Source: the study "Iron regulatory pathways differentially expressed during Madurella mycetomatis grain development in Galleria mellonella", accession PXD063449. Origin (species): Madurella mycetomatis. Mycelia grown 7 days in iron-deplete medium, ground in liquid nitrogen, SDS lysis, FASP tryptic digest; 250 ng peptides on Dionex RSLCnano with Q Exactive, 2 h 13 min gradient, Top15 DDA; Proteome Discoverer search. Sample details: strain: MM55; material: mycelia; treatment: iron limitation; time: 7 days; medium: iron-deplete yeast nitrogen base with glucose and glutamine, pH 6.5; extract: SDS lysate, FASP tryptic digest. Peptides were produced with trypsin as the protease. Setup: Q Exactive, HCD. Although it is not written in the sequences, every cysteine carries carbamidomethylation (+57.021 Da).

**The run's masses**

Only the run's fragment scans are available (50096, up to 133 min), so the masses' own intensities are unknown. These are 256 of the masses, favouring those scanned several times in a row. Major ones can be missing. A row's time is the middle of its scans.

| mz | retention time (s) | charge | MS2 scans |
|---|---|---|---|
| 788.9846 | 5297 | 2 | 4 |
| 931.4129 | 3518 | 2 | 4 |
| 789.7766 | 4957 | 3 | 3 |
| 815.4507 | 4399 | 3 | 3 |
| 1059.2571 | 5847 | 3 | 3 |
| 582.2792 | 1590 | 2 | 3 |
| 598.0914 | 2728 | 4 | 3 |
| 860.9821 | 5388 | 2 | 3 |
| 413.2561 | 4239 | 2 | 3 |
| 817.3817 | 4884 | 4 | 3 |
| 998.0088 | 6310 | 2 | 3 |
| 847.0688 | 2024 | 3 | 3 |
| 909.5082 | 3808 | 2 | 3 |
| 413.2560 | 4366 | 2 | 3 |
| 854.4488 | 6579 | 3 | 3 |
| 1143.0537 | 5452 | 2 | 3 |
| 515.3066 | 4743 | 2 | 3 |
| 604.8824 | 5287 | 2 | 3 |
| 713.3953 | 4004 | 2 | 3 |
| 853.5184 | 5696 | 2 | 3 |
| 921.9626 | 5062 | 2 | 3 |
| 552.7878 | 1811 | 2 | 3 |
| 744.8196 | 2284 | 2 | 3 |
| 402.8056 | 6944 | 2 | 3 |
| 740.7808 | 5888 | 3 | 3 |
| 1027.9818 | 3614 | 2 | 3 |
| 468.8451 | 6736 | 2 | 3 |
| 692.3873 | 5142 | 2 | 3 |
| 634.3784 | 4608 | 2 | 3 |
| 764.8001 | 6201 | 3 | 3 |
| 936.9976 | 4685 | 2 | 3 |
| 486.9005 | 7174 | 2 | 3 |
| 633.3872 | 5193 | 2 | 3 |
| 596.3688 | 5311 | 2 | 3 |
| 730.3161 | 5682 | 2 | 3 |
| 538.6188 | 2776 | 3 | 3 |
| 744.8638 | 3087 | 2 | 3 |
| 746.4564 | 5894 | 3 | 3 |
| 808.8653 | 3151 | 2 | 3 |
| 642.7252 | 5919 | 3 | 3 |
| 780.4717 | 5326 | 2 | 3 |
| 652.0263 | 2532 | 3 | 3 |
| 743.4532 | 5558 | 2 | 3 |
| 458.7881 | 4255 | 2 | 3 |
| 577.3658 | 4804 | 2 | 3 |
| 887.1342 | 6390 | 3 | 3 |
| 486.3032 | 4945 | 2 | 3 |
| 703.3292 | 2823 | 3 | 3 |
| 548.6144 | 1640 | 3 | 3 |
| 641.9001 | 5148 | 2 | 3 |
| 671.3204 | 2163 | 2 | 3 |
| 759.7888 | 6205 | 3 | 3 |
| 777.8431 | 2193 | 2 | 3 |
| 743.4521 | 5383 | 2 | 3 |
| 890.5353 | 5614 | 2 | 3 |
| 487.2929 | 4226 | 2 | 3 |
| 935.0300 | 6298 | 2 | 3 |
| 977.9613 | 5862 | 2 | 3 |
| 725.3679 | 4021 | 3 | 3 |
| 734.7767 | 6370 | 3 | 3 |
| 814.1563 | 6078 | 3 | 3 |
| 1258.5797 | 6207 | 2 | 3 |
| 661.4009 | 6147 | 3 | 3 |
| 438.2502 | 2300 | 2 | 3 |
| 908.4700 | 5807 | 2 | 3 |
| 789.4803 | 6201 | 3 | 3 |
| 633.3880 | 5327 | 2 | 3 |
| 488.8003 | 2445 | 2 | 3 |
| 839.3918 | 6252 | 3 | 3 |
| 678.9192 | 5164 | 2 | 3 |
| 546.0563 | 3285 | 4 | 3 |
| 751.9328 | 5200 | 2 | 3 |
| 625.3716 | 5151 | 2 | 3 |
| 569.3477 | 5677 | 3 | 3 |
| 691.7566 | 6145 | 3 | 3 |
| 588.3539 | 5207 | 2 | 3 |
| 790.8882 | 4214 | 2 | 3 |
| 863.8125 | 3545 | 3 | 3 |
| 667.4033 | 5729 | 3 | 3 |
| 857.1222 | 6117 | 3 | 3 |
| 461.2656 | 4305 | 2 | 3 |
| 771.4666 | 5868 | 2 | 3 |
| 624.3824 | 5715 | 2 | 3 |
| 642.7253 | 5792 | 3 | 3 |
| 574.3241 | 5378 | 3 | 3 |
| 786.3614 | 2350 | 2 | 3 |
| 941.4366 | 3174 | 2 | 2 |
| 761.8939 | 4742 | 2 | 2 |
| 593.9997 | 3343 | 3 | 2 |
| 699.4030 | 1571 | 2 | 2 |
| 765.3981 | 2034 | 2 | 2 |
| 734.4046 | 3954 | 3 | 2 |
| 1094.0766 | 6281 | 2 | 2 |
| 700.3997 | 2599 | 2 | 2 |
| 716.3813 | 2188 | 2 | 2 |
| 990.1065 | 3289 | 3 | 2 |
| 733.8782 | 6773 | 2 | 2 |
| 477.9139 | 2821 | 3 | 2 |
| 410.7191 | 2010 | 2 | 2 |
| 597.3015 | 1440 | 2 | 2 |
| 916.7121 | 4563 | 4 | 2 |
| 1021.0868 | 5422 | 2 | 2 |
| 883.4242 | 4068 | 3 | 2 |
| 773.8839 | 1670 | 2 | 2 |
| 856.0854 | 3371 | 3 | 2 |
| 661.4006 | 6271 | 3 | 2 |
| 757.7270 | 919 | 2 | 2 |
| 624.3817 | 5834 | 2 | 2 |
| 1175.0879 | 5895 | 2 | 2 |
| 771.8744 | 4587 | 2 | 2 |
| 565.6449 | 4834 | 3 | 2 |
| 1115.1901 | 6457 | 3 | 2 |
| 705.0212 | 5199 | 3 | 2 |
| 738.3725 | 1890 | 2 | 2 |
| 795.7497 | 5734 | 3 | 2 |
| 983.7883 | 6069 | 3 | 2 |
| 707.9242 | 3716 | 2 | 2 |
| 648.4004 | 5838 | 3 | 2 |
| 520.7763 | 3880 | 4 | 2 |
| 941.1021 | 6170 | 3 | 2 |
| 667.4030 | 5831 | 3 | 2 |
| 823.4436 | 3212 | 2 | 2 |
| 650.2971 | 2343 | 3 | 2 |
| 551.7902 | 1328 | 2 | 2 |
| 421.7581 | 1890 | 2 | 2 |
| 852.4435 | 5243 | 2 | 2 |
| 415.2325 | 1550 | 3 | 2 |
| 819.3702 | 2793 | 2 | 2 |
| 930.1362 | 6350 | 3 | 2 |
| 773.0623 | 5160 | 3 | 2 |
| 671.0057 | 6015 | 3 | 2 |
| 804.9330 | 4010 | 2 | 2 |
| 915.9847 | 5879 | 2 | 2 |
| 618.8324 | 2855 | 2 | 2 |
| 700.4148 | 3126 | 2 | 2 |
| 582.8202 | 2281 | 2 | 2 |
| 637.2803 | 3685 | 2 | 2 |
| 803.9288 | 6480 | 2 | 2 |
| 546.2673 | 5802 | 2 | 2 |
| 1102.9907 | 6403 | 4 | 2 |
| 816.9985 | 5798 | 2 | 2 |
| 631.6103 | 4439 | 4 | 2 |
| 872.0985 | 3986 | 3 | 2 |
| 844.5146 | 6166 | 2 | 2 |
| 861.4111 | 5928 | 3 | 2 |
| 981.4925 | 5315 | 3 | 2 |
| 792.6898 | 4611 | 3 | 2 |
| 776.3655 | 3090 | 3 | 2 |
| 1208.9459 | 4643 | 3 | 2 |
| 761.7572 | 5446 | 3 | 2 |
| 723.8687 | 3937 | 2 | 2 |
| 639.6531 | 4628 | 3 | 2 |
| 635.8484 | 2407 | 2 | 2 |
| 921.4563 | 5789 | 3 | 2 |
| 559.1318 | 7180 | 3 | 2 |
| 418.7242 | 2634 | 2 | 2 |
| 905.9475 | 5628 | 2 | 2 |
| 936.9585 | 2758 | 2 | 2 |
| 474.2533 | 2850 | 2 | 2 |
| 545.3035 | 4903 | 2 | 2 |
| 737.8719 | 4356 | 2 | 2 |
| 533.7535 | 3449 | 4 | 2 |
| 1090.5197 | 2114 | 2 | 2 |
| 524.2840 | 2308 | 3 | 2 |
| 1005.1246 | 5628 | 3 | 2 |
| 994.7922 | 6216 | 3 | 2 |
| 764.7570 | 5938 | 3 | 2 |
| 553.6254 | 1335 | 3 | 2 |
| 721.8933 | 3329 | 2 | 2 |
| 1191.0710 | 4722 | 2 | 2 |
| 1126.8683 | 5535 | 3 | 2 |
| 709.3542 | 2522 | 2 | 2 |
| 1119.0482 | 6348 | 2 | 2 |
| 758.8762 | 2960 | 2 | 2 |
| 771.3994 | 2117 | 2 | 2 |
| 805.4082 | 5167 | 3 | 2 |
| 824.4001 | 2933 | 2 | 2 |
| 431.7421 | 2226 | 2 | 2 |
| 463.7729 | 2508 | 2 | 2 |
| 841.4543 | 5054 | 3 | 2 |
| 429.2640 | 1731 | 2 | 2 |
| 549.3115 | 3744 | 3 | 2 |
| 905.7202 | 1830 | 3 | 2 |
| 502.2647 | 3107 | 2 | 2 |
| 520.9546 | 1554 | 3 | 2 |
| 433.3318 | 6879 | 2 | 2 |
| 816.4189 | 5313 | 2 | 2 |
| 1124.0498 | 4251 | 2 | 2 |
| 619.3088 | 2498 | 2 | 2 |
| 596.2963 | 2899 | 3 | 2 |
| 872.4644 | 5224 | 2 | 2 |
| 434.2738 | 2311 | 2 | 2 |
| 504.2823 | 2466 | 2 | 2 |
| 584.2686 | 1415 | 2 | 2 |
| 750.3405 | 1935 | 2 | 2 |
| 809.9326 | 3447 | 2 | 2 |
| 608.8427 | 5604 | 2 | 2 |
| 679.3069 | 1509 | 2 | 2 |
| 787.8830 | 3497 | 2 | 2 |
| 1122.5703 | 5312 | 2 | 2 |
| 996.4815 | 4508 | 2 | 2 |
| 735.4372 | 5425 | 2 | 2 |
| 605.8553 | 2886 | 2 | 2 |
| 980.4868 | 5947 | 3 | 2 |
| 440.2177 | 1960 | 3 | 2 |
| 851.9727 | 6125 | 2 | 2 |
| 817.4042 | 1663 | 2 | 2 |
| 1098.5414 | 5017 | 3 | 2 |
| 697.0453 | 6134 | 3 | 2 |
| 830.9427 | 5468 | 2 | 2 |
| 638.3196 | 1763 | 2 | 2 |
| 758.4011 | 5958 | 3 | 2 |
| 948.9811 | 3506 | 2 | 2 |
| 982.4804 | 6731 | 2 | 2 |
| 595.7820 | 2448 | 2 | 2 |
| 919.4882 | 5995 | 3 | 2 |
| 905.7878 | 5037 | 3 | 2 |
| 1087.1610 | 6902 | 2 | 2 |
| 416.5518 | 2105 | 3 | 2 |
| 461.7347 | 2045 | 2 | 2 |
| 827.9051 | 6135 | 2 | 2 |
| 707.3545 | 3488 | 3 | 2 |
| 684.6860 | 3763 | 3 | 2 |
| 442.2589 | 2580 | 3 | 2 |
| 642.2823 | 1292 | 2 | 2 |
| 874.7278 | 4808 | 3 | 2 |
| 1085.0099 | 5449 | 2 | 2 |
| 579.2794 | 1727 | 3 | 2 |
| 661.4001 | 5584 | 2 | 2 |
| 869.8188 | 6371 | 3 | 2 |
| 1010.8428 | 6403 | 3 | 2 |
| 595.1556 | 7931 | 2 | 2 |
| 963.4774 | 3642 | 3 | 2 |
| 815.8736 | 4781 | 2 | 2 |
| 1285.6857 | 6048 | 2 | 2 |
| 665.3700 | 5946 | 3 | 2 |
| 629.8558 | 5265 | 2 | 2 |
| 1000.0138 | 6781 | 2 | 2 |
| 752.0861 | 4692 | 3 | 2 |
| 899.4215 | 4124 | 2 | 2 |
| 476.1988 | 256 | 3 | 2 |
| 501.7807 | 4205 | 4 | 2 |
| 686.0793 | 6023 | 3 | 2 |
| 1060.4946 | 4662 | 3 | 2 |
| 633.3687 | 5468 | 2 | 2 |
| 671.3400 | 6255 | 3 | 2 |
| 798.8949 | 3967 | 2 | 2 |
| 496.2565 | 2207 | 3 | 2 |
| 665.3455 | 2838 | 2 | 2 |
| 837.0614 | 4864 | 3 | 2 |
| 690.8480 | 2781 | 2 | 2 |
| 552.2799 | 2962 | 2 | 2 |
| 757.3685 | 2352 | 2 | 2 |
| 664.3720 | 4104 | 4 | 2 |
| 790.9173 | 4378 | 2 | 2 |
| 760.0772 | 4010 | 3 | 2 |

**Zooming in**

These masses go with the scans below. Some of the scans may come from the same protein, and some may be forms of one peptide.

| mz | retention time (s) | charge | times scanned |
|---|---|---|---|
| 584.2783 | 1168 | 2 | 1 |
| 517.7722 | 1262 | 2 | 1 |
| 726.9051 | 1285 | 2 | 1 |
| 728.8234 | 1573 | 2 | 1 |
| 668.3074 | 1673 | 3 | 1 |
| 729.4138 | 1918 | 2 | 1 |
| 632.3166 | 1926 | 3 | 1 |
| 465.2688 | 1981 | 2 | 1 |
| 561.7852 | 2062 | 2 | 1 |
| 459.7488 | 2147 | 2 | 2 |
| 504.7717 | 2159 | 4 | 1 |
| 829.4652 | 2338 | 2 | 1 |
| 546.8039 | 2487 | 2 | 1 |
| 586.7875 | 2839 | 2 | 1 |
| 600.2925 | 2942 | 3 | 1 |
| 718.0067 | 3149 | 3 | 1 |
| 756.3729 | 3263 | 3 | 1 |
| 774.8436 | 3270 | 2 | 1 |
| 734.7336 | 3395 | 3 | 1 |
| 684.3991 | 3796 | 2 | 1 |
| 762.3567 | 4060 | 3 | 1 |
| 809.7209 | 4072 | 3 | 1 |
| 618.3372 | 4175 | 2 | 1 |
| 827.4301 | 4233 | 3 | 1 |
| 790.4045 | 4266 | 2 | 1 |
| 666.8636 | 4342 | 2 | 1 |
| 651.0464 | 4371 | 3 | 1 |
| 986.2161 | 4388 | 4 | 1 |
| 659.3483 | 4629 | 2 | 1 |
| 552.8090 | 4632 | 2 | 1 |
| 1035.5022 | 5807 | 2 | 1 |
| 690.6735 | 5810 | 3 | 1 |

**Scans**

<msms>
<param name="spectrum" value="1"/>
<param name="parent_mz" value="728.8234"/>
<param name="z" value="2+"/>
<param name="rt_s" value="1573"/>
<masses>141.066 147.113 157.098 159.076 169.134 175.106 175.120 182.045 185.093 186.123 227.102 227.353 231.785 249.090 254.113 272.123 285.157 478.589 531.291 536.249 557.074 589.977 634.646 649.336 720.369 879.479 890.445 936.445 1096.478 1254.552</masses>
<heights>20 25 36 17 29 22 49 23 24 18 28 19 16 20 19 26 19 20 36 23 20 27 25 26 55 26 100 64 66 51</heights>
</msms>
Putative peptide: TTSACSEAIETMR
Chance of being right: 99%
Protein: Cystathionine beta-synthase (MMYC01_203198, A0A175VUM0)
Fragment annotation: y1 +R = 175.120 | y4 +ETM = 536.249 | y5 +I = 649.336 | y6 +A = 720.369 | y8 +SE = 936.445 | y9 +C = 1096.478 | y11 +SA = 1254.552 | b2-H2O = 185.093 | b3-H2O = 272.123 | a2 = 175.106 | int(SA-H2O) = 141.066 | int(SA) = 159.076

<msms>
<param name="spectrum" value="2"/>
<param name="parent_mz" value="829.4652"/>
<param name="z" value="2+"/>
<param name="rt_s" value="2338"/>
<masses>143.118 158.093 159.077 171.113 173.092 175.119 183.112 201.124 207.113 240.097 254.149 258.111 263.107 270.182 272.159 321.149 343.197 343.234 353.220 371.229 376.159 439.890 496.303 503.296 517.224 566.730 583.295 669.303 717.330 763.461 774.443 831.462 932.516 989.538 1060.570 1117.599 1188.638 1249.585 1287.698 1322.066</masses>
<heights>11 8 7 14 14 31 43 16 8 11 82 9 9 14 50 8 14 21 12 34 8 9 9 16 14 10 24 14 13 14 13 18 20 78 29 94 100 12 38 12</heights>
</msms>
Putative peptide: VTAVVAGAGTGGTISGIAR
Chance of being right: 99%
Protein: Cystathionine beta-synthase (MMYC01_203198, A0A175VUM0)
Fragment annotation: y1 +R = 175.119 | y5 = 503.296 | y8 +GTI = 774.443 | y9 +G = 831.462 | y10 +T = 932.516 | y11 +G = 989.538 | y12 +A = 1060.570 | y13 +G = 1117.599 | y14 +A = 1188.638 | y15 +V = 1287.698 | b2 +VT = 201.124 | b3 +A = 272.159 | b4 +V = 371.229 | y1-NH3 = 158.093 | b2-H2O = 183.112 | b3-H2O = 254.149 | b4-H2O = 353.220 | a4 = 343.234 | int(AV-CO) = 143.118 | int(GT) = 159.077 | int(AV) = 171.113 | int(TA) = 173.092 | int(AVV) = 270.182

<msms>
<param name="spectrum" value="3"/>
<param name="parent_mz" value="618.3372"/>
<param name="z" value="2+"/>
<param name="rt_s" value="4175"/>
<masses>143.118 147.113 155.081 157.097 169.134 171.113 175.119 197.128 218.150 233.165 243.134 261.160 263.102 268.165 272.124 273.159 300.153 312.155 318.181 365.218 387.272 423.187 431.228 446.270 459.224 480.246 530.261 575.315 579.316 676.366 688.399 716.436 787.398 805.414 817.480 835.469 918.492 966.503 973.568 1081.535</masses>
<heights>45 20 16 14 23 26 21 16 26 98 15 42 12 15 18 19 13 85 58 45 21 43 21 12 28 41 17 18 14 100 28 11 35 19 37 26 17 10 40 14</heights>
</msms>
Putative peptide: GLFLEPVDFAK
Chance of being right: 99%
Protein: Pyruvate carboxylase (MMYC01_202948, A0A175WCZ7)
Fragment annotation: y1 +K = 147.113 | y2 +A = 218.150 | y3 +F = 365.218 | y4 +D = 480.246 | y5 +V = 579.316 | y6 +P = 676.366 | y7 +E = 805.414 | y8 +L = 918.492 | b2 +GL = 171.113 | b3 +F = 318.181 | y7-H2O = 787.398 | a2 = 143.118 | int(PVD) = 312.155 | int(PVDF) = 459.224 | int(PVDFA) = 530.261

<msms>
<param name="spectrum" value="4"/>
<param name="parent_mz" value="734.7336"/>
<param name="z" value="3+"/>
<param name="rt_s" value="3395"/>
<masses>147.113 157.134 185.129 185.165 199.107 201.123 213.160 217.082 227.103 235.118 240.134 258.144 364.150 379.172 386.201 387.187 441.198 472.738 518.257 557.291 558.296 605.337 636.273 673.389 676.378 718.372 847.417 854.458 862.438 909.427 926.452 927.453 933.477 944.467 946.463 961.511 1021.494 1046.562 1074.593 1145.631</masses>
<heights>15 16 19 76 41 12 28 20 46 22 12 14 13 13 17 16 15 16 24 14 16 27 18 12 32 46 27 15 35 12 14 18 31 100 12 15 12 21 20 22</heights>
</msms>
Putative peptide: VIAADPHGSILALPESLNQEK
Chance of being right: 90%
Protein: Cystathionine beta-synthase (MMYC01_203198, A0A175VUM0)
Fragment annotation: y1 +K = 147.113 | y4 +NQE = 518.257 | y6 +SL = 718.372 | y7 +E = 847.417 | y8 +P = 944.467 | y8^2 = 472.738 | b2 +VI = 213.160 | b10 = 961.511 | b11 +L = 1074.593 | b12 +A = 1145.631 | y2-H2O = 258.144 | y3-H2O = 386.201 | y3-NH3 = 387.187 | y8-H2O = 926.452 | a2 = 185.165 | int(IA-CO) = 157.134 | int(IA) = 185.129 | int(PE-CO) = 199.107 | int(SI) = 201.123 | int(ES) = 217.082 | int(PE) = 227.103 | int(PH) = 235.118 | int(PHGS) = 379.172 | int(PHGSIL) = 605.337

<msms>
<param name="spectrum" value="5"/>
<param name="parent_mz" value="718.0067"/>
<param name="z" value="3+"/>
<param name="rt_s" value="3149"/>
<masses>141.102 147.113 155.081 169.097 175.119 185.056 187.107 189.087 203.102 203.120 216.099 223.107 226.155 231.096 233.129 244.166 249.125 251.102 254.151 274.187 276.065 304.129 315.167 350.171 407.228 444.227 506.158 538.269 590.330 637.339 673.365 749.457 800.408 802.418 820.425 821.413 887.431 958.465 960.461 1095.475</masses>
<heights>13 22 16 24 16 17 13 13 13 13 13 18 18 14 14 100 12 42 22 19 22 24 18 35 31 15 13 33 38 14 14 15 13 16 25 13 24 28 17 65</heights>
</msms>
Putative peptide: KFGGTVTECDVASYVMYPK
Chance of being right: 99%
Protein: Pyruvate carboxylase (MMYC01_202948, A0A175WCZ7)
Fragment annotation: y1 +K = 147.113 | y2 +P = 244.166 | y3 +Y = 407.228 | y4 +M = 538.269 | y5 +V = 637.339 | y6 +Y = 800.408 | y7 +S = 887.431 | y7^2 = 444.227 | y8 +A = 958.465 | b6 = 590.330 | b8 +TE = 820.425 | b10 +CD = 1095.475 | y2-H2O = 226.155 | b7-H2O = 673.365 | b8-H2O = 802.418 | int(TE-CO) = 203.102 | int(GGT) = 216.099 | int(SY-CO) = 223.107 | int(TE) = 231.096 | int(SY) = 251.102 | int(CD) = 276.065 | int(GGTV) = 315.167 | int(SYV) = 350.171 | int(TECD) = 506.158

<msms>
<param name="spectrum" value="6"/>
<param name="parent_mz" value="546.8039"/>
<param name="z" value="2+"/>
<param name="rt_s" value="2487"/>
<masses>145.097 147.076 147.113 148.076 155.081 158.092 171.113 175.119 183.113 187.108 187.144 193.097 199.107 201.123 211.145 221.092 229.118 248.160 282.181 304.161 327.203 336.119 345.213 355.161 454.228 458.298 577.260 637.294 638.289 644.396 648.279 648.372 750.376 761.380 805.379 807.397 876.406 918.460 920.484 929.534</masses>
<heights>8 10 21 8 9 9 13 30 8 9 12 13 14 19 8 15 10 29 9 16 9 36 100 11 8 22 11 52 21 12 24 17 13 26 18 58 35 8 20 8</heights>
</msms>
Putative peptide: YGDLSVLPTK
Chance of being right: 90%
Protein: Pyruvate carboxylase (MMYC01_202948, A0A175WCZ7)
Fragment annotation: y1 +K = 147.113 | y2 +T = 248.160 | y3 +P = 345.213 | y4 +L = 458.298 | y6 +SV = 644.396 | y9 +GDL = 929.534 | b2 +YG = 221.092 | b3 +D = 336.119 | y3-H2O = 327.203 | a2 = 193.097

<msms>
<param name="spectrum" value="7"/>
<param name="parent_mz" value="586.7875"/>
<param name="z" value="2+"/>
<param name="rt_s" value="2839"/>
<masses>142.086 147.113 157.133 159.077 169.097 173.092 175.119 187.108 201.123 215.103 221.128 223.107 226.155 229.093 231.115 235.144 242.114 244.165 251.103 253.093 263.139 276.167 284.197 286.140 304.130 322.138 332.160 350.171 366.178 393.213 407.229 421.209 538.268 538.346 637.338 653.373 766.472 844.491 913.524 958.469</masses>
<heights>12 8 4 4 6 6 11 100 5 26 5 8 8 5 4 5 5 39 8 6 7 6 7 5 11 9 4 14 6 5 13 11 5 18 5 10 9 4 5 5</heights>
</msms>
Compared with scan 5, this peptide measures about 979.44 Da lighter. Shared peaks include scan 5's y1, y2, y3, y4, y5 and y8.
Putative peptide: DVASYVMYPK
Chance of being right: 99%
Protein: Pyruvate carboxylase (MMYC01_202948, A0A175WCZ7)
Fragment annotation: y1 +K = 147.113 | y2 +P = 244.165 | y3 +Y = 407.229 | y4 +M = 538.268 | y5 +V = 637.338 | y8 +ASY = 958.469 | b2 +DV = 215.103 | b3 +A = 286.140 | y2-H2O = 226.155 | a2 = 187.108 | int(AS) = 159.077 | int(SY-CO) = 223.107 | int(VM) = 231.115 | int(YV-CO) = 235.144 | int(SY) = 251.103 | int(YV) = 263.139 | int(ASY-H2O) = 304.130 | int(ASY) = 322.138 | int(SYV-H2O) = 332.160 | int(SYV) = 350.171 | int(VASY) = 421.209

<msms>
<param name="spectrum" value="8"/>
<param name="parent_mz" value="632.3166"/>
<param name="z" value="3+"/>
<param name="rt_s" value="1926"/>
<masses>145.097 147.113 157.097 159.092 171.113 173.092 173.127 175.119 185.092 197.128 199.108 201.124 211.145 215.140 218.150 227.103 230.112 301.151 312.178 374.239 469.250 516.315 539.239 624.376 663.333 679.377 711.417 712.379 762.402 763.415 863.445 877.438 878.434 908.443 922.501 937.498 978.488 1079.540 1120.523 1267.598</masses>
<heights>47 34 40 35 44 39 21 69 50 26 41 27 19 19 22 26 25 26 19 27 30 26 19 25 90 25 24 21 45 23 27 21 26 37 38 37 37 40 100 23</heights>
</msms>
Putative peptide: TPTQAAWDSPESHIGVAK
Chance of being right: 90%
Protein: Cystathionine beta-synthase (MMYC01_203198, A0A175VUM0)
Fragment annotation: y1 +K = 147.113 | y2 +A = 218.150 | y4 +GV = 374.239 | y6 +HI = 624.376 | y7 +S = 711.417 | y9 +PE = 937.498 | y9^2 = 469.250 | y12^2 +WDS = 663.333 | b2 +TP = 199.108 | y2-NH3 = 201.124 | a2 = 171.113 | int(TQA) = 301.151 | imm W = 159.092

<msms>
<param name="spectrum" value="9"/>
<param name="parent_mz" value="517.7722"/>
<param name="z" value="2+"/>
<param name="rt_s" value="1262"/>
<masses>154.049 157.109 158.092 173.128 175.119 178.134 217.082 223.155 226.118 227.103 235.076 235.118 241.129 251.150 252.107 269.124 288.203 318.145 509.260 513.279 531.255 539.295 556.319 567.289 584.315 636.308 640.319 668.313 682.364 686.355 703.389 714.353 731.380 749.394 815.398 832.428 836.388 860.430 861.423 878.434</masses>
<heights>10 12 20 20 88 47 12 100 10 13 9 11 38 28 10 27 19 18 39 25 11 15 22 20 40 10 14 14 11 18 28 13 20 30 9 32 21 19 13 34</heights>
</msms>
Putative peptide: ADAVRAFER
Chance of being right: 55%
Alternative assignments: RFGVEEAAR, probability 10%
Another sequence also explains some of the peaks.
Protein: Salicylate hydroxylase (MMYC01_209186, A0A175VRD9), if the peptide is right
Fragment annotation, taking the likeliest candidate: y1 +R = 175.119 | b5 = 513.279 | b6 +A = 584.315 | b7 +F = 731.380 | b8 +E = 860.430 | y1-H2O = 157.109 | y1-NH3 = 158.092 | b6-NH3 = 567.289 | b7-NH3 = 714.353 | a6 = 556.319 | a7 = 703.389 | a8 = 832.428 | prec-NH3^2 = 509.260

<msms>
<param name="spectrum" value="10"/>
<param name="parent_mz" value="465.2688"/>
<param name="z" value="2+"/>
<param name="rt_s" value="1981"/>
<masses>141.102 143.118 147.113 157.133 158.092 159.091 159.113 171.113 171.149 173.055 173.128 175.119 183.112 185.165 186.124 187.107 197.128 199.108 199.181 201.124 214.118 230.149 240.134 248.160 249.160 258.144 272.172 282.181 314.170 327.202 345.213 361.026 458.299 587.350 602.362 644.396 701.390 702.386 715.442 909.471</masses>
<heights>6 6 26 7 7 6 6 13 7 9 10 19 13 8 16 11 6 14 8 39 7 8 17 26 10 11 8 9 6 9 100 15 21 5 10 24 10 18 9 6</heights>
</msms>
Relative to scan 6, the neutral mass is about 163.07 Da lighter. The peaks in common include that scan's y1, y2, y3, y4 and y6.
Putative peptide: GDLSVLPTK
Chance of being right: 99%
Protein: Pyruvate carboxylase (MMYC01_202948, A0A175WCZ7)
Fragment annotation: y1 +K = 147.113 | y2 +T = 248.160 | y3 +P = 345.213 | y4 +L = 458.299 | y6 +SV = 644.396 | b2 +GD = 173.055 | y2-H2O = 230.149 | y3-H2O = 327.202 | a3 = 258.144 | int(SV-CO) = 159.113 | int(PT-CO) = 171.113 | int(LS-CO) = 173.128 | int(LS-H2O) = 183.112 | int(SV) = 187.107 | int(PT) = 199.108 | int(LS) = 201.124

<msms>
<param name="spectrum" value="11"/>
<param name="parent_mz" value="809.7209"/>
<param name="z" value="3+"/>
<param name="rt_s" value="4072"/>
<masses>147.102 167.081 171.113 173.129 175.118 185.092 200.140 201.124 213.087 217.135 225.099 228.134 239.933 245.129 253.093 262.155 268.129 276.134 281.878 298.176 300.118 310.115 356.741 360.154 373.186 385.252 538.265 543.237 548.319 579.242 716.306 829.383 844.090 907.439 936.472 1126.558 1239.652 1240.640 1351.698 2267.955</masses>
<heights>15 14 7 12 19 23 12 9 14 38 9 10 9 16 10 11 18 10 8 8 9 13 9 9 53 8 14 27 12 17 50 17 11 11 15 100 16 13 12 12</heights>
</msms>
Putative peptide: ASDPSTAADPFQLPSLIHGDMEK
Chance of being right: 60%
Protein: 37S ribosomal protein mrp21, mitochondrial (MMYC01_203537, A0A175WCM4), if the peptide is right
Fragment annotation: y5 = 579.242 | y6 +H = 716.306 | y7 +I = 829.383 | y10 +PSL = 1126.558 | y11 +L = 1239.652 | int(LPS) = 298.176 | int(SDP) = 300.118 | int(HGD) = 310.115 | int(DPF) = 360.154 | int(PFQ) = 373.186 | int(PSLIH) = 548.319

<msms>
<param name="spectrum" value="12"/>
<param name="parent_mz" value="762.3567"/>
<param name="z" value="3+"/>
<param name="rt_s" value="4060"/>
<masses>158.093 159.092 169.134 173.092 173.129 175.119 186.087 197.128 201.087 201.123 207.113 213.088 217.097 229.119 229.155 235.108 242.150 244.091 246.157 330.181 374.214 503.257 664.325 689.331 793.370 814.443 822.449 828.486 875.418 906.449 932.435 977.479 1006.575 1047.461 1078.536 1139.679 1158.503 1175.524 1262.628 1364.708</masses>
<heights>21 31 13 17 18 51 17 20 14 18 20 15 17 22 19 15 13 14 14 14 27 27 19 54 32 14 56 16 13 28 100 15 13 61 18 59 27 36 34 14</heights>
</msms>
Putative peptide: NASASGTSAFGAPSTAIEQVMMR selected as M+1
Chance of being right: 50%
Alternative assignments: N(+0.98)ASASGTSAFGAPSTAIEQVMMR, probability 40%
The 1 Da shift has two readings: isotope or deamidation.
Protein: Large ribosomal subunit protein uL2m (MMYC01_201010, A0A175WDF4)
Fragment annotation, taking the likeliest candidate: y1 +R = 175.119 | y5 = 664.325 | y6 +E = 793.370 | y7 +I = 906.449 | y8 +A = 977.479 | y9 +T = 1078.536 | y11 +PS = 1262.628 | b2 +NA = 186.087 | a2 = 158.093

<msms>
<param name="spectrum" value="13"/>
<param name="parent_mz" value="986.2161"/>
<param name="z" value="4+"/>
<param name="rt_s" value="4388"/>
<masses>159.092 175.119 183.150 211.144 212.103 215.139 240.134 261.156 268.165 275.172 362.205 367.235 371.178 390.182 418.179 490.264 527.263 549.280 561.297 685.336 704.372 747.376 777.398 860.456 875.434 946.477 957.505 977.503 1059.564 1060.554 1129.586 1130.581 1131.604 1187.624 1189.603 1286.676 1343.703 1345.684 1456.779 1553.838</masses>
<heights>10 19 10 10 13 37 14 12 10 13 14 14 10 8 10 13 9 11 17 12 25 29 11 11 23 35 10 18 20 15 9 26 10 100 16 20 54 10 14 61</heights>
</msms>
Putative peptide: EIPNSHILDQYTNENNPLAHEYGTAEEIWAQTGGK selected as M+2
Chance of being right: 45%
Protein: Cystathionine beta-synthase (MMYC01_203198, A0A175VUM0), if the peptide is right
Fragment annotation: y3 +GGK = 261.156 | y4 +T = 362.205 | y5 +Q = 490.264 | y6 +A = 561.297 | y7 +W = 747.376 | y8 +I = 860.456 | y11 +AEE = 1189.603 | b10-H2O = 1129.586 | a2 = 215.139 | int(PNSHI) = 549.280 | imm W = 159.092 | b10-H2O iso1 = 1130.581

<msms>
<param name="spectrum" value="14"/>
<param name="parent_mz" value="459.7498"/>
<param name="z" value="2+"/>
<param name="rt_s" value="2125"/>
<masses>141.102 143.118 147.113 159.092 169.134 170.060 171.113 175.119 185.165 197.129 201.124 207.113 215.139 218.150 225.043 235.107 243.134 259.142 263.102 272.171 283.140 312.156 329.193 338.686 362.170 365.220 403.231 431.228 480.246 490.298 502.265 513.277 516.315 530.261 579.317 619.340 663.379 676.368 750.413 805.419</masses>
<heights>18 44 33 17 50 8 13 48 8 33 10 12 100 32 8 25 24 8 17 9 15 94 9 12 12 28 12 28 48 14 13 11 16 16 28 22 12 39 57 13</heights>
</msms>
Compared with scan 3, the neutral mass is about 317.17 Da lighter. Shared peaks include scan 3's y1, y2, y3, y4, y5, y6 and y7.
Putative peptide: LEPVDFAK
Chance of being right: 99%
Protein: Pyruvate carboxylase (MMYC01_202948, A0A175WCZ7)
Fragment annotation: y1 +K = 147.113 | y2 +A = 218.150 | y3 +F = 365.220 | y4 +D = 480.246 | y5 +V = 579.317 | y6 +P = 676.368 | y6^2 = 338.686 | y7 +E = 805.419 | b2 +LE = 243.134 | y2-NH3 = 201.124 | a2 = 215.139 | int(PVD) = 312.156 | int(VDF) = 362.170 | int(PVDFA) = 530.261

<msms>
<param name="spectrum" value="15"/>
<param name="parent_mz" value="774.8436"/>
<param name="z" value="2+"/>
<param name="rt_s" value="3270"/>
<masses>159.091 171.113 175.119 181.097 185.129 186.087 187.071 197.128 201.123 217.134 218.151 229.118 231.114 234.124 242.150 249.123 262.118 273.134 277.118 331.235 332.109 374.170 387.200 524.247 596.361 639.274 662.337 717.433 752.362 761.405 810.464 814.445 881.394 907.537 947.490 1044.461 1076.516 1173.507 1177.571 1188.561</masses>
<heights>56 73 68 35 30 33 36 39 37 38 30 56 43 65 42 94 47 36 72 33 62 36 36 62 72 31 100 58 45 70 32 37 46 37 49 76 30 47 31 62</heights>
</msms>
Putative peptide: EFVEYELDEYGR
Chance of being right: 99%
Protein: Uncharacterized protein (MMYC01_202246, A0A175WAS7)
Fragment annotation: y1 +R = 175.119 | y4 +EYG = 524.247 | y5 +D = 639.274 | y6 +L = 752.362 | y7 +E = 881.394 | y8 +Y = 1044.461 | y9 +E = 1173.507 | b2 +EF = 277.118 | a2 = 249.123
Probably co-isolated: ADSPTEWVSEDLAK (2+), giving b2 = 187.071 | y2 = 218.151 | y3 = 331.235 | y6 = 662.337 | y7 = 761.405 | y10 = 1177.571

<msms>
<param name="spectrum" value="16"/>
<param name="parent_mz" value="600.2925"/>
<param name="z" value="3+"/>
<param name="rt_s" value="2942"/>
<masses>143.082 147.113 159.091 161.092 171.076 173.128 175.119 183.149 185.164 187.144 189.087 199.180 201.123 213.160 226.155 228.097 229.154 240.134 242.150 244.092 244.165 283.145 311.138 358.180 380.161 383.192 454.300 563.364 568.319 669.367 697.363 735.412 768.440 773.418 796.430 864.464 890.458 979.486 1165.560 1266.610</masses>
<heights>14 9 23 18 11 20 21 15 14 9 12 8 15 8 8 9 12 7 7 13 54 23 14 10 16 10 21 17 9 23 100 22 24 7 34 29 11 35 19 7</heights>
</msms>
Putative peptide: STGSLSTWDEGDFLKR
Chance of being right: 99%
Protein: 37S ribosomal protein mrp21, mitochondrial (MMYC01_203537, A0A175WCM4)
Fragment annotation: y1 +R = 175.119 | y4 +FLK = 563.364 | y6 +GD = 735.412 | y7 +E = 864.464 | y8 +D = 979.486 | y9 +W = 1165.560 | y10 +T = 1266.610 | b2 +ST = 189.087 | b2-H2O = 171.076 | b3-H2O = 228.097 | a2 = 161.092 | imm W = 159.091

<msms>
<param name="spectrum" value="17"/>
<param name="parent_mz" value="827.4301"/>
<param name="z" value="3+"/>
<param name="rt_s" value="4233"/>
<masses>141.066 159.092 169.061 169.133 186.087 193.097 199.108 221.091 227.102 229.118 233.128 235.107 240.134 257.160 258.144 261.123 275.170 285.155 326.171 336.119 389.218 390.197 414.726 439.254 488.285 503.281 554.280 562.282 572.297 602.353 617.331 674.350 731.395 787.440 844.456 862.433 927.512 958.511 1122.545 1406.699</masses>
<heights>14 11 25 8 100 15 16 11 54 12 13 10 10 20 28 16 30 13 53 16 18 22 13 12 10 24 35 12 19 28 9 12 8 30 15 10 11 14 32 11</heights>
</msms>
Putative peptide: ANVPYKVEGIGYDFVPEVLDQK
Chance of being right: 99%
Protein: Cystathionine beta-synthase (MMYC01_203198, A0A175VUM0)
Fragment annotation: y2 +QK = 275.170 | y3 +D = 390.197 | y4 +L = 503.281 | y5 +V = 602.353 | y6 +E = 731.395 | y7^2 +P = 414.726 | y8 +V = 927.512 | b2 +AN = 186.087 | b3 +V = 285.155 | b13 = 1406.699 | y2-NH3 = 258.144 | b2-NH3 = 169.061 | a3 = 257.160 | int(GY-CO) = 193.097 | int(PE-CO) = 199.108 | int(GY) = 221.091 | int(PE) = 227.102 | int(VE) = 229.118 | int(PY-CO) = 233.128 | int(PY) = 261.123 | int(VPE) = 326.171 | int(GYD) = 336.119 | int(PYK) = 389.218 | int(PEVL) = 439.254 | int(VPYK) = 488.285 | int(PEVLD) = 554.280 | int(PYKVE) = 617.331 | int(PYKVEG) = 674.350

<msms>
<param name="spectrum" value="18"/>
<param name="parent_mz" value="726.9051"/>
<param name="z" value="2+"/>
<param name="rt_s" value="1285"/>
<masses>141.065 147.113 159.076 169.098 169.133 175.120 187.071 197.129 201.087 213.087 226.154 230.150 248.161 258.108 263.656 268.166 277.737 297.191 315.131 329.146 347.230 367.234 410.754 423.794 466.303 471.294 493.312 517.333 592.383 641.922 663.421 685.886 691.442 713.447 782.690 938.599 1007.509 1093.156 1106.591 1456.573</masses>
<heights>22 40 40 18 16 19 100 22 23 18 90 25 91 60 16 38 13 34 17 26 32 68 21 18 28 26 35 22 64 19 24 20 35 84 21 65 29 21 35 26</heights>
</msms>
Putative peptide: GEAGEAPKPVAVVTK
Chance of being right: 99%
Protein: Cystathionine beta-synthase (MMYC01_203198, A0A175VUM0)
Fragment annotation: y1 +K = 147.113 | y2 +T = 248.161 | y3 +V = 347.230 | y5 +AV = 517.333 | y7 +PV = 713.447 | y9 +PK = 938.599 | b2 +GE = 187.071 | b3 +A = 258.108 | b4 +G = 315.131 | b11 = 1007.509 | b12 +V = 1106.591 | y2-H2O = 230.150 | a2 = 159.076 | int(AP) = 169.098 | int(PV-CO) = 169.133 | int(PV) = 197.129 | int(EA) = 201.087 | int(PK) = 226.154 | int(PVA) = 268.166 | int(APK) = 297.191 | int(AGEA) = 329.146 | int(PVAV) = 367.234 | int(PVAVV) = 466.303 | int(PKPVA) = 493.312 | int(PKPVAV) = 592.383

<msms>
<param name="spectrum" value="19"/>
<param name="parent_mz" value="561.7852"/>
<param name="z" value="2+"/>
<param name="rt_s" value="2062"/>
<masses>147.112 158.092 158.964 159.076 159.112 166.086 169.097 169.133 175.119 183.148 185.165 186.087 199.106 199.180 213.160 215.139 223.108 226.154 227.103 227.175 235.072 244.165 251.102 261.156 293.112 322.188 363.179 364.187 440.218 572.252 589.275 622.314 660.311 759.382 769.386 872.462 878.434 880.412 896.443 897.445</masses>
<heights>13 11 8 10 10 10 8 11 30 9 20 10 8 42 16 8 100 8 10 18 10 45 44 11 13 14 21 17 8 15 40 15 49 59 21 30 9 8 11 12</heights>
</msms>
Putative peptide: SYIVAPEGMR
Chance of being right: 99%
Protein: Large ribosomal subunit protein uL2m (MMYC01_201010, A0A175WDF4)
Fragment annotation: y1 +R = 175.119 | y3 +GM = 363.179 | y5 +PE = 589.275 | y6 +A = 660.311 | y7 +V = 759.382 | y8 +I = 872.462 | b2 +SY = 251.102 | b3 +I = 364.187 | y1-NH3 = 158.092 | y5-NH3 = 572.252 | a2 = 223.108 | int(AP) = 169.097 | int(IV-CO) = 185.165 | int(PE-CO) = 199.106 | int(IV) = 213.160 | int(PE) = 227.103

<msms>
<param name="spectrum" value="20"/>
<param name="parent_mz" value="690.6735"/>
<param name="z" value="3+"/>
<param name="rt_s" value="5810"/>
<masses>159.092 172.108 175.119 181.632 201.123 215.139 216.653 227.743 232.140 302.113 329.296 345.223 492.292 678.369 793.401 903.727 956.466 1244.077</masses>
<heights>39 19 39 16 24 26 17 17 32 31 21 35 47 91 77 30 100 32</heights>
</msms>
Putative peptide: ELAAGGVTGNMLYDWFIGR
Chance of being right: 90%
Protein: Delta(14)-sterol reductase (MMYC01_203187, A0A175WC05)
Fragment annotation: y1 +R = 175.119 | y2 +G = 232.140 | y3 +I = 345.223 | y4 +F = 492.292 | y5 +W = 678.369 | y6 +D = 793.401 | y7 +Y = 956.466 | a2 = 215.139 | int(VT) = 201.123 | int(DW) = 302.113 | imm W = 159.092

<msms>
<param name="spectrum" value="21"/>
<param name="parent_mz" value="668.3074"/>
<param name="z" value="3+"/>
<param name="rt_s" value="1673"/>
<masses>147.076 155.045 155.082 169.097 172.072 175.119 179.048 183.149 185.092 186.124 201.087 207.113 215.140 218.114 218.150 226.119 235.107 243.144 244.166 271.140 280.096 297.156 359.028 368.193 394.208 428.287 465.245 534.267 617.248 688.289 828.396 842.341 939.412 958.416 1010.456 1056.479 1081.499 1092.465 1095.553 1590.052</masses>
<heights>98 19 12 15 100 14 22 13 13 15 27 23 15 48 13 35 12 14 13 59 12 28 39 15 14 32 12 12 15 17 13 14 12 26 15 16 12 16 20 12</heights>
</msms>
Putative peptide: none found

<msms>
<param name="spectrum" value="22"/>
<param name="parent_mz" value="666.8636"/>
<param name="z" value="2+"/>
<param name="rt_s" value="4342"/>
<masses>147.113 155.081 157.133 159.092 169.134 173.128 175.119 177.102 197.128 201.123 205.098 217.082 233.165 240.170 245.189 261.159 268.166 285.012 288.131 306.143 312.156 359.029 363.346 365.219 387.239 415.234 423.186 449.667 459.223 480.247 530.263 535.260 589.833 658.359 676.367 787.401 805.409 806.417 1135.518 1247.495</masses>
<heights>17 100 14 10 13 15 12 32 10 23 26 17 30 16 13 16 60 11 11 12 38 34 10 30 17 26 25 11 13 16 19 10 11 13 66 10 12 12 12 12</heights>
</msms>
Relative to scan 3, this peptide measures about 97.05 Da heavier. The peaks in common include that scan's y1, y3, y4, y6 and y7. Shifted by that mass: that scan's b2 to 268.166 (b3 here), b3 to 415.234 (b4 here).
Putative peptide: PGLFLEPVDFAK
Chance of being right: 99%
Protein: Pyruvate carboxylase (MMYC01_202948, A0A175WCZ7)
Fragment annotation: y1 +K = 147.113 | y3 +FA = 365.219 | y4 +D = 480.247 | y6 +PV = 676.367 | y7 +E = 805.409 | b2 +PG = 155.081 | b3 +L = 268.166 | b4 +F = 415.234 | y2-NH3 = 201.123 | y7-H2O = 787.401 | a3 = 240.170 | a4 = 387.239 | int(PV-CO) = 169.134 | int(PV) = 197.128 | int(LF-CO) = 233.165 | int(LF) = 261.159 | int(PVD) = 312.156 | int(PVDF) = 459.223 | int(PVDFA) = 530.263 | y7 iso1 = 806.417

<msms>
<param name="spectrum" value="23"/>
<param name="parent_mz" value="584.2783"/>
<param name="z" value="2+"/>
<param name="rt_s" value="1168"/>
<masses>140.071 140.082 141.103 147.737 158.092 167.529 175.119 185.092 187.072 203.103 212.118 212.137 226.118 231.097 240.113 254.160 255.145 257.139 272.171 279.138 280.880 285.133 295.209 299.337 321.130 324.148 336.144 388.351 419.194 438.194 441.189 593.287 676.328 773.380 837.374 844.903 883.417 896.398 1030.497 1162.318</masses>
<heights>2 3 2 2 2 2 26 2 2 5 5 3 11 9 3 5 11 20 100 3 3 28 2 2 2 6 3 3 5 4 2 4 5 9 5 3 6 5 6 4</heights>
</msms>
Putative peptide: HFSSPQPDPR
Chance of being right: 90%
Protein: 37S ribosomal protein mrp21, mitochondrial (MMYC01_203537, A0A175WCM4)
Fragment annotation: y1 +R = 175.119 | y2 +P = 272.171 | y8 = 883.417 | y9 +F = 1030.497 | b2 +HF = 285.133 | b8 = 896.398 | y1-NH3 = 158.092 | y2-H2O = 254.160 | y2-NH3 = 255.145 | b4-H2O = 441.189 | a2 = 257.139 | int(SP) = 185.092 | int(PQ) = 226.118 | int(FSSP) = 419.194

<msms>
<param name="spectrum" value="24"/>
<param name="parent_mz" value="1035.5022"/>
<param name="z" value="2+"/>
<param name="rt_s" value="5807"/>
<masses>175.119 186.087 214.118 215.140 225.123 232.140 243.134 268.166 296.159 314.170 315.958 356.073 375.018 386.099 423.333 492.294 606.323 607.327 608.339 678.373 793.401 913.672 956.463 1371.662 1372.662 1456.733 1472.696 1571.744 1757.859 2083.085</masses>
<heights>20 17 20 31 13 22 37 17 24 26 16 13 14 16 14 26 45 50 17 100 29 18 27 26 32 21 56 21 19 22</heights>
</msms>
The same neutral mass as scan 20, at another charge and at about the same time. The peaks in common include scan 20's y1, y2, y4, y5, y6 and y7.
Putative peptide: ELAAGGVTGNMLYDWFIGR
Chance of being right: 90%
Protein: Delta(14)-sterol reductase (MMYC01_203187, A0A175WC05)
Fragment annotation: y1 +R = 175.119 | y2 +G = 232.140 | y4 +FI = 492.294 | y5 +W = 678.373 | y6 +D = 793.401 | y7 +Y = 956.463 | y11 = 1371.662 | y12 +T = 1472.696 | b2 +EL = 243.134 | b3 +A = 314.170 | b2-H2O = 225.123 | b3-H2O = 296.159 | a2 = 215.140 | int(AGG) = 186.087 | int(GGV) = 214.118 | y11 iso1 = 1372.662

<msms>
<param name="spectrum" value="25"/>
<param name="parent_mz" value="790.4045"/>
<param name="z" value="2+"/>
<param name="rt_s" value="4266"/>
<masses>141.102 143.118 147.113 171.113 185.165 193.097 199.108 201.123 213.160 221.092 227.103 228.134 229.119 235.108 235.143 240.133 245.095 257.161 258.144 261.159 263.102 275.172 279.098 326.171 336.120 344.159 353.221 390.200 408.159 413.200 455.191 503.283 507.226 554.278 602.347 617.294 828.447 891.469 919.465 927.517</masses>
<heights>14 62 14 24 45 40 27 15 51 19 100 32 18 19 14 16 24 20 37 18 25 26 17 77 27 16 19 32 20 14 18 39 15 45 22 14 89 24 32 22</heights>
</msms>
Relative to scan 17, this peptide measures about 900.47 Da lighter. Shared peaks include that scan's y2, y3, y4, y5 and y8.
Putative peptide: GIGYDFVPEVLDQK
Chance of being right: 99%
Protein: Cystathionine beta-synthase (MMYC01_203198, A0A175VUM0)
Fragment annotation: y1 +K = 147.113 | y2 +Q = 275.172 | y3 +D = 390.200 | y4 +L = 503.283 | y5 +V = 602.347 | y7 +PE = 828.447 | y8 +V = 927.517 | b2 +GI = 171.113 | b3 +G = 228.134 | y2-H2O = 257.161 | y2-NH3 = 258.144 | a2 = 143.118 | int(VPE) = 326.171 | int(GYD) = 336.120 | int(PEVLD) = 554.278

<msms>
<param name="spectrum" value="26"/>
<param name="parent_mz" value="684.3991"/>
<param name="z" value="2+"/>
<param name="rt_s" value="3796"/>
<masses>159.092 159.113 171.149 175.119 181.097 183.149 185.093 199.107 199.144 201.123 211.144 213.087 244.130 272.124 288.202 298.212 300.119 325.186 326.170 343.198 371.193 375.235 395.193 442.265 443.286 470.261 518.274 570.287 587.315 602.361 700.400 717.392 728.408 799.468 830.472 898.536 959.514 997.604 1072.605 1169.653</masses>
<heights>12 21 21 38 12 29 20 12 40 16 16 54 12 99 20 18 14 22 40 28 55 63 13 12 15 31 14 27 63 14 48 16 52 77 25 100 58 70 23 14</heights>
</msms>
Putative peptide: GDVVVVVLPDSIR
Chance of being right: 99%
Protein: Cystathionine beta-synthase (MMYC01_203198, A0A175VUM0)
Fragment annotation: y1 +R = 175.119 | y2 +I = 288.202 | y3 +S = 375.235 | y5 +PD = 587.315 | y6 +L = 700.400 | y7 +V = 799.468 | y8 +V = 898.536 | y9 +V = 997.604 | b3 +GDV = 272.124 | b4 +V = 371.193 | b5 +V = 470.261 | y5-NH3 = 570.287 | a3 = 244.130 | a4 = 343.198 | a5 = 442.265 | int(VV-CO) = 171.149 | int(LP-CO) = 183.149 | int(PD-CO) = 185.093 | int(VV) = 199.144 | int(SI) = 201.123 | int(LP) = 211.144 | int(PD) = 213.087 | int(VVV) = 298.212 | int(PDS) = 300.119 | int(LPD) = 326.170

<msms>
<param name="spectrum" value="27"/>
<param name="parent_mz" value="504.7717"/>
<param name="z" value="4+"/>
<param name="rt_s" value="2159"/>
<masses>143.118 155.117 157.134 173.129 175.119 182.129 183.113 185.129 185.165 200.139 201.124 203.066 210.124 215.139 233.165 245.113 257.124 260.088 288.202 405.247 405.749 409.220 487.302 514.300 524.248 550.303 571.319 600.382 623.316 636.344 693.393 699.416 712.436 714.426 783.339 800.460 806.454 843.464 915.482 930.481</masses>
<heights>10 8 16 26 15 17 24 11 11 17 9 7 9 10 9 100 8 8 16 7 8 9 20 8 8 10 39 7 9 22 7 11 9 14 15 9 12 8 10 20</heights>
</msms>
Putative peptide: QVTVDDKMAAIENISRPK selected as M+1
Chance of being right: 90%
Protein: Pyruvate carboxylase (MMYC01_202948, A0A175WCZ7)
Fragment annotation: y4 = 487.302 | y5 +I = 600.382 | y6 +N = 714.426 | y7 +E = 843.464 | y9^2 +AI = 514.300 | b2-H2O = 210.124 | a2 = 200.139

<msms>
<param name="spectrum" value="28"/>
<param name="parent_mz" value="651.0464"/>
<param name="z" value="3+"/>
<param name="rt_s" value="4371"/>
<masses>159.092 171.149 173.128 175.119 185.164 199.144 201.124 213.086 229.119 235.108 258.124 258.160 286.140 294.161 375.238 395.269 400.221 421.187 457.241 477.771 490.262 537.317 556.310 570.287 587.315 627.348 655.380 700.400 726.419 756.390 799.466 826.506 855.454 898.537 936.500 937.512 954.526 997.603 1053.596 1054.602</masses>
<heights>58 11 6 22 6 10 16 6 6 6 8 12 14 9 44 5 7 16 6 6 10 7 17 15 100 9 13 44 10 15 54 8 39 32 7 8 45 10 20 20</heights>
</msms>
Relative to scan 26, the neutral mass is about 583.33 Da heavier. Shared peaks include that scan's y1, y3, y5, y6, y7, y8 and y9. Moved by the same mass: that scan's b3 to 855.454 (b9 here), b4 to 954.526 (b10 here), b5 to 1053.596 (b11 here).
Putative peptide: DLGLGKGDVVVVVLPDSIR
Chance of being right: 99%
Protein: Cystathionine beta-synthase (MMYC01_203198, A0A175VUM0)
Fragment annotation: y1 +R = 175.119 | y3 +SI = 375.238 | y4 +D = 490.262 | y5 +P = 587.315 | y5^2 = 294.161 | y6 +L = 700.400 | y7 +V = 799.466 | y8 +V = 898.537 | y9 +V = 997.603 | b2 +DL = 229.119 | b3 +G = 286.140 | b8 = 756.390 | b9 +V = 855.454 | b10 +V = 954.526 | b10^2 = 477.771 | b11 +V = 1053.596 | y5-NH3 = 570.287 | a2 = 201.124 | int(VV-CO) = 171.149 | int(VV) = 199.144 | int(PD) = 213.086 | int(KGDV) = 400.221 | b11 iso1 = 1054.602

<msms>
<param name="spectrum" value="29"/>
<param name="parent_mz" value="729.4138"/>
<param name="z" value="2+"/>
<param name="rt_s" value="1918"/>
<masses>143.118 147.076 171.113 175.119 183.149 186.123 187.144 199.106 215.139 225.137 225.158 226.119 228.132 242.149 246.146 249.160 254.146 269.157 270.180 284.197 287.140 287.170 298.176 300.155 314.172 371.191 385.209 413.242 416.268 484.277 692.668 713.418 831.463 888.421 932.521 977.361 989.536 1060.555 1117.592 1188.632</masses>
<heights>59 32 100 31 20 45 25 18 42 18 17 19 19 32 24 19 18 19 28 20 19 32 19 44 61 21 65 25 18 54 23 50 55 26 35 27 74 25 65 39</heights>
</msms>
Against scan 2, this peptide measures about 200.10 Da lighter. Shared peaks include scan 2's y1, y9, y10, y11, y12, y13 and y14.
Putative peptide: AVVAGAGTGGTISGIAR
Chance of being right: 90%
Protein: Cystathionine beta-synthase (MMYC01_203198, A0A175VUM0)
Fragment annotation: y1 +R = 175.119 | y4 +GIA = 416.268 | y9 = 831.463 | y10 +T = 932.521 | y11 +G = 989.536 | y12 +A = 1060.555 | y13 +G = 1117.592 | y14 +A = 1188.632 | b2 +AV = 171.113 | b3 +V = 270.180 | a2 = 143.118 | int(VAG) = 228.132 | int(GIA) = 242.149

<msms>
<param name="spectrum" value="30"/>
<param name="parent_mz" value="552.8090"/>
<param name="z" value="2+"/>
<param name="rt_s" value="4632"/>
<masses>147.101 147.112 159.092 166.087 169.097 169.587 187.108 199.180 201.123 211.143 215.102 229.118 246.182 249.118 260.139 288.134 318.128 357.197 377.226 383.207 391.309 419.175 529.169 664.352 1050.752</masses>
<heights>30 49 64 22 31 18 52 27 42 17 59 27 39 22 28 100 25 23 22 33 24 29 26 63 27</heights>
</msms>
Putative peptide: VDLLTWMVK
Chance of being right: 85%
Protein: Cystathionine beta-synthase (MMYC01_203198, A0A175VUM0)
Fragment annotation: y1 +K = 147.112 | y2 +V = 246.182 | y3 +M = 377.226 | y5 +TW = 664.352 | b2 +VD = 215.102 | a2 = 187.108 | int(TWM) = 419.175 | imm W = 159.092

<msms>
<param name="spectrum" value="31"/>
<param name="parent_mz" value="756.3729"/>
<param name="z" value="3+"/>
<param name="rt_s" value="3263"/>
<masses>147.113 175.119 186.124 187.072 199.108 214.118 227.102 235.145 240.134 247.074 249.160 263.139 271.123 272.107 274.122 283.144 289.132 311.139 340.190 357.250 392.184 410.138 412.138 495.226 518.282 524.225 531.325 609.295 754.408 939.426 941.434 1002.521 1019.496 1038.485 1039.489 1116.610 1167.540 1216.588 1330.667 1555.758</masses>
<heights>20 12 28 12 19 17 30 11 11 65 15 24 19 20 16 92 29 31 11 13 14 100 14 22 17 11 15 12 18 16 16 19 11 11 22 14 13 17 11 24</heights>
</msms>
Putative peptide: YFLCKPEIGEEFHVELEK
Chance of being right: 90%
Protein: Pyruvate carboxylase (MMYC01_202948, A0A175WCZ7)
Fragment annotation: y1 +K = 147.113 | y4 +ELE = 518.282 | y6 +HV = 754.408 | y10 = 1216.588 | y13 +PEI = 1555.758 | b2 +YF = 311.139 | a2 = 283.144

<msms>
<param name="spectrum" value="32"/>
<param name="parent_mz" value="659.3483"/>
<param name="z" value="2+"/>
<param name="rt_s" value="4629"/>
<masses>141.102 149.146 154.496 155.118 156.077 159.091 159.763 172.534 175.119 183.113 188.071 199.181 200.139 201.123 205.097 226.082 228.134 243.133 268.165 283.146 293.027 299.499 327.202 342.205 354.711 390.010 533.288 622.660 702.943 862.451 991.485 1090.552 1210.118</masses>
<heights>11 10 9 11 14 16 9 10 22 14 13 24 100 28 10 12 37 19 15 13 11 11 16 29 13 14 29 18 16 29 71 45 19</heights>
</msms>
Putative peptide: QVVSNQYGLPGR
Chance of being right: 35%
Protein: Cocaine esterase (MMYC01_206463, A0A175VV33), if the peptide is right
Fragment annotation: y1 +R = 175.119 | y9 = 991.485 | y10 +V = 1090.552 | b2 +QV = 228.134 | b3 +V = 327.202 | a2 = 200.139 | int(GLP) = 268.165

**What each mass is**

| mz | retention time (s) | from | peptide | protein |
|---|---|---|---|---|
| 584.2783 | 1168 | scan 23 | HFSSPQPDPR | 37S ribosomal protein mrp21, mitochondrial (A0A175WCM4) |
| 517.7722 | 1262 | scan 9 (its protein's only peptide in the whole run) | ADAVRAFER (uncertain) | Salicylate hydroxylase (A0A175VRD9), if the peptide is right (rests on one peptide) |
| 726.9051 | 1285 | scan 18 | GEAGEAPKPVAVVTK | Cystathionine beta-synthase (A0A175VUM0) |
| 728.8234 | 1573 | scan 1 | TTSACSEAIETMR | Cystathionine beta-synthase (A0A175VUM0) |
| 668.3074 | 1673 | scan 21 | unknown | - |
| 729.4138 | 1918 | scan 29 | AVVAGAGTGGTISGIAR | Cystathionine beta-synthase (A0A175VUM0) |
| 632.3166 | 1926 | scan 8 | TPTQAAWDSPESHIGVAK | Cystathionine beta-synthase (A0A175VUM0) |
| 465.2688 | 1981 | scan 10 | GDLSVLPTK | Pyruvate carboxylase (A0A175WCZ7) |
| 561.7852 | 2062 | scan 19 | SYIVAPEGMR | Large ribosomal subunit protein uL2m (A0A175WDF4) |
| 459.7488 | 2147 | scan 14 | LEPVDFAK | Pyruvate carboxylase (A0A175WCZ7) |
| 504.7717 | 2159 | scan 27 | QVTVDDKMAAIENISRPK selected as M+1 | Pyruvate carboxylase (A0A175WCZ7) |
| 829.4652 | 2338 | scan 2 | VTAVVAGAGTGGTISGIAR | Cystathionine beta-synthase (A0A175VUM0) |
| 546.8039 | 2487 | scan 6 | YGDLSVLPTK | Pyruvate carboxylase (A0A175WCZ7) |
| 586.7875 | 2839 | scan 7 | DVASYVMYPK | Pyruvate carboxylase (A0A175WCZ7) |
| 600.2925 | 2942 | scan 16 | STGSLSTWDEGDFLKR | 37S ribosomal protein mrp21, mitochondrial (A0A175WCM4) |
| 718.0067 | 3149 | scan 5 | KFGGTVTECDVASYVMYPK | Pyruvate carboxylase (A0A175WCZ7) |
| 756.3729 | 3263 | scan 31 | YFLCKPEIGEEFHVELEK | Pyruvate carboxylase (A0A175WCZ7) |
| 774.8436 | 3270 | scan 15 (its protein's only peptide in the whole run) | EFVEYELDEYGR | Uncharacterized protein (A0A175WAS7) (rests on one peptide) |
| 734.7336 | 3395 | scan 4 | VIAADPHGSILALPESLNQEK | Cystathionine beta-synthase (A0A175VUM0) |
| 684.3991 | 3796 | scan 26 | GDVVVVVLPDSIR | Cystathionine beta-synthase (A0A175VUM0) |
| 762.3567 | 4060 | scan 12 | NASASGTSAFGAPSTAIEQVMMR selected as M+1 (uncertain) | Large ribosomal subunit protein uL2m (A0A175WDF4) |
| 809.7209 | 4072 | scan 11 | ASDPSTAADPFQLPSLIHGDMEK (uncertain) | 37S ribosomal protein mrp21, mitochondrial (A0A175WCM4), if the peptide is right |
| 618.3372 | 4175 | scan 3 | GLFLEPVDFAK | Pyruvate carboxylase (A0A175WCZ7) |
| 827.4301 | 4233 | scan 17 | ANVPYKVEGIGYDFVPEVLDQK | Cystathionine beta-synthase (A0A175VUM0) |
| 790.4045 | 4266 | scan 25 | GIGYDFVPEVLDQK | Cystathionine beta-synthase (A0A175VUM0) |
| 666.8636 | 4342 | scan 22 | PGLFLEPVDFAK | Pyruvate carboxylase (A0A175WCZ7) |
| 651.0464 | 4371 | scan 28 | DLGLGKGDVVVVVLPDSIR | Cystathionine beta-synthase (A0A175VUM0) |
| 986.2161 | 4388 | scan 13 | EIPNSHILDQYTNENNPLAHEYGTAEEIWAQTGGK selected as M+2 (only a guess) | Cystathionine beta-synthase (A0A175VUM0), if the peptide is right |
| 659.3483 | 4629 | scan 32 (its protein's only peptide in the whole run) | QVVSNQYGLPGR (only a guess) | Cocaine esterase (A0A175VV33), if the peptide is right (rests on one peptide) |
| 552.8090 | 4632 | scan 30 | VDLLTWMVK | Cystathionine beta-synthase (A0A175VUM0) |
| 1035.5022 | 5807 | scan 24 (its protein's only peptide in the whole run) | ELAAGGVTGNMLYDWFIGR | Delta(14)-sterol reductase (A0A175WC05) (rests on one peptide) |
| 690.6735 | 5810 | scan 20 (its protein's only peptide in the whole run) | ELAAGGVTGNMLYDWFIGR | Delta(14)-sterol reductase (A0A175WC05) (rests on one peptide) |

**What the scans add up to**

- Scans 1, 2, 4, 8, 17, 18, 25, 26, 28, 29 and 30: 11 peptides of Cystathionine beta-synthase (MMYC01_203198, A0A175VUM0). These scans cover residues 142-159, 199-217, 228-270, 315-333, 396-408 and 508-531 of its 536 residues. Scan 13 may belong here too.
- Scans 3, 5, 6, 7, 10, 14, 22, 27 and 31: 9 peptides of Pyruvate carboxylase (MMYC01_202948, A0A175WCZ7). These scans cover residues 987-998, 1006-1024, 1036-1063 and 1096-1113 of its 1190 residues.
- Scans 12 and 19: 2 peptides of Large ribosomal subunit protein uL2m (MMYC01_201010, A0A175WDF4). These scans cover residues 39-61 and 161-170 of its 380 residues.
- Scans 16 and 23: 2 peptides of 37S ribosomal protein mrp21, mitochondrial (MMYC01_203537, A0A175WCM4). These scans cover residues 132-157 of its 238 residues. Scan 11 may belong here too.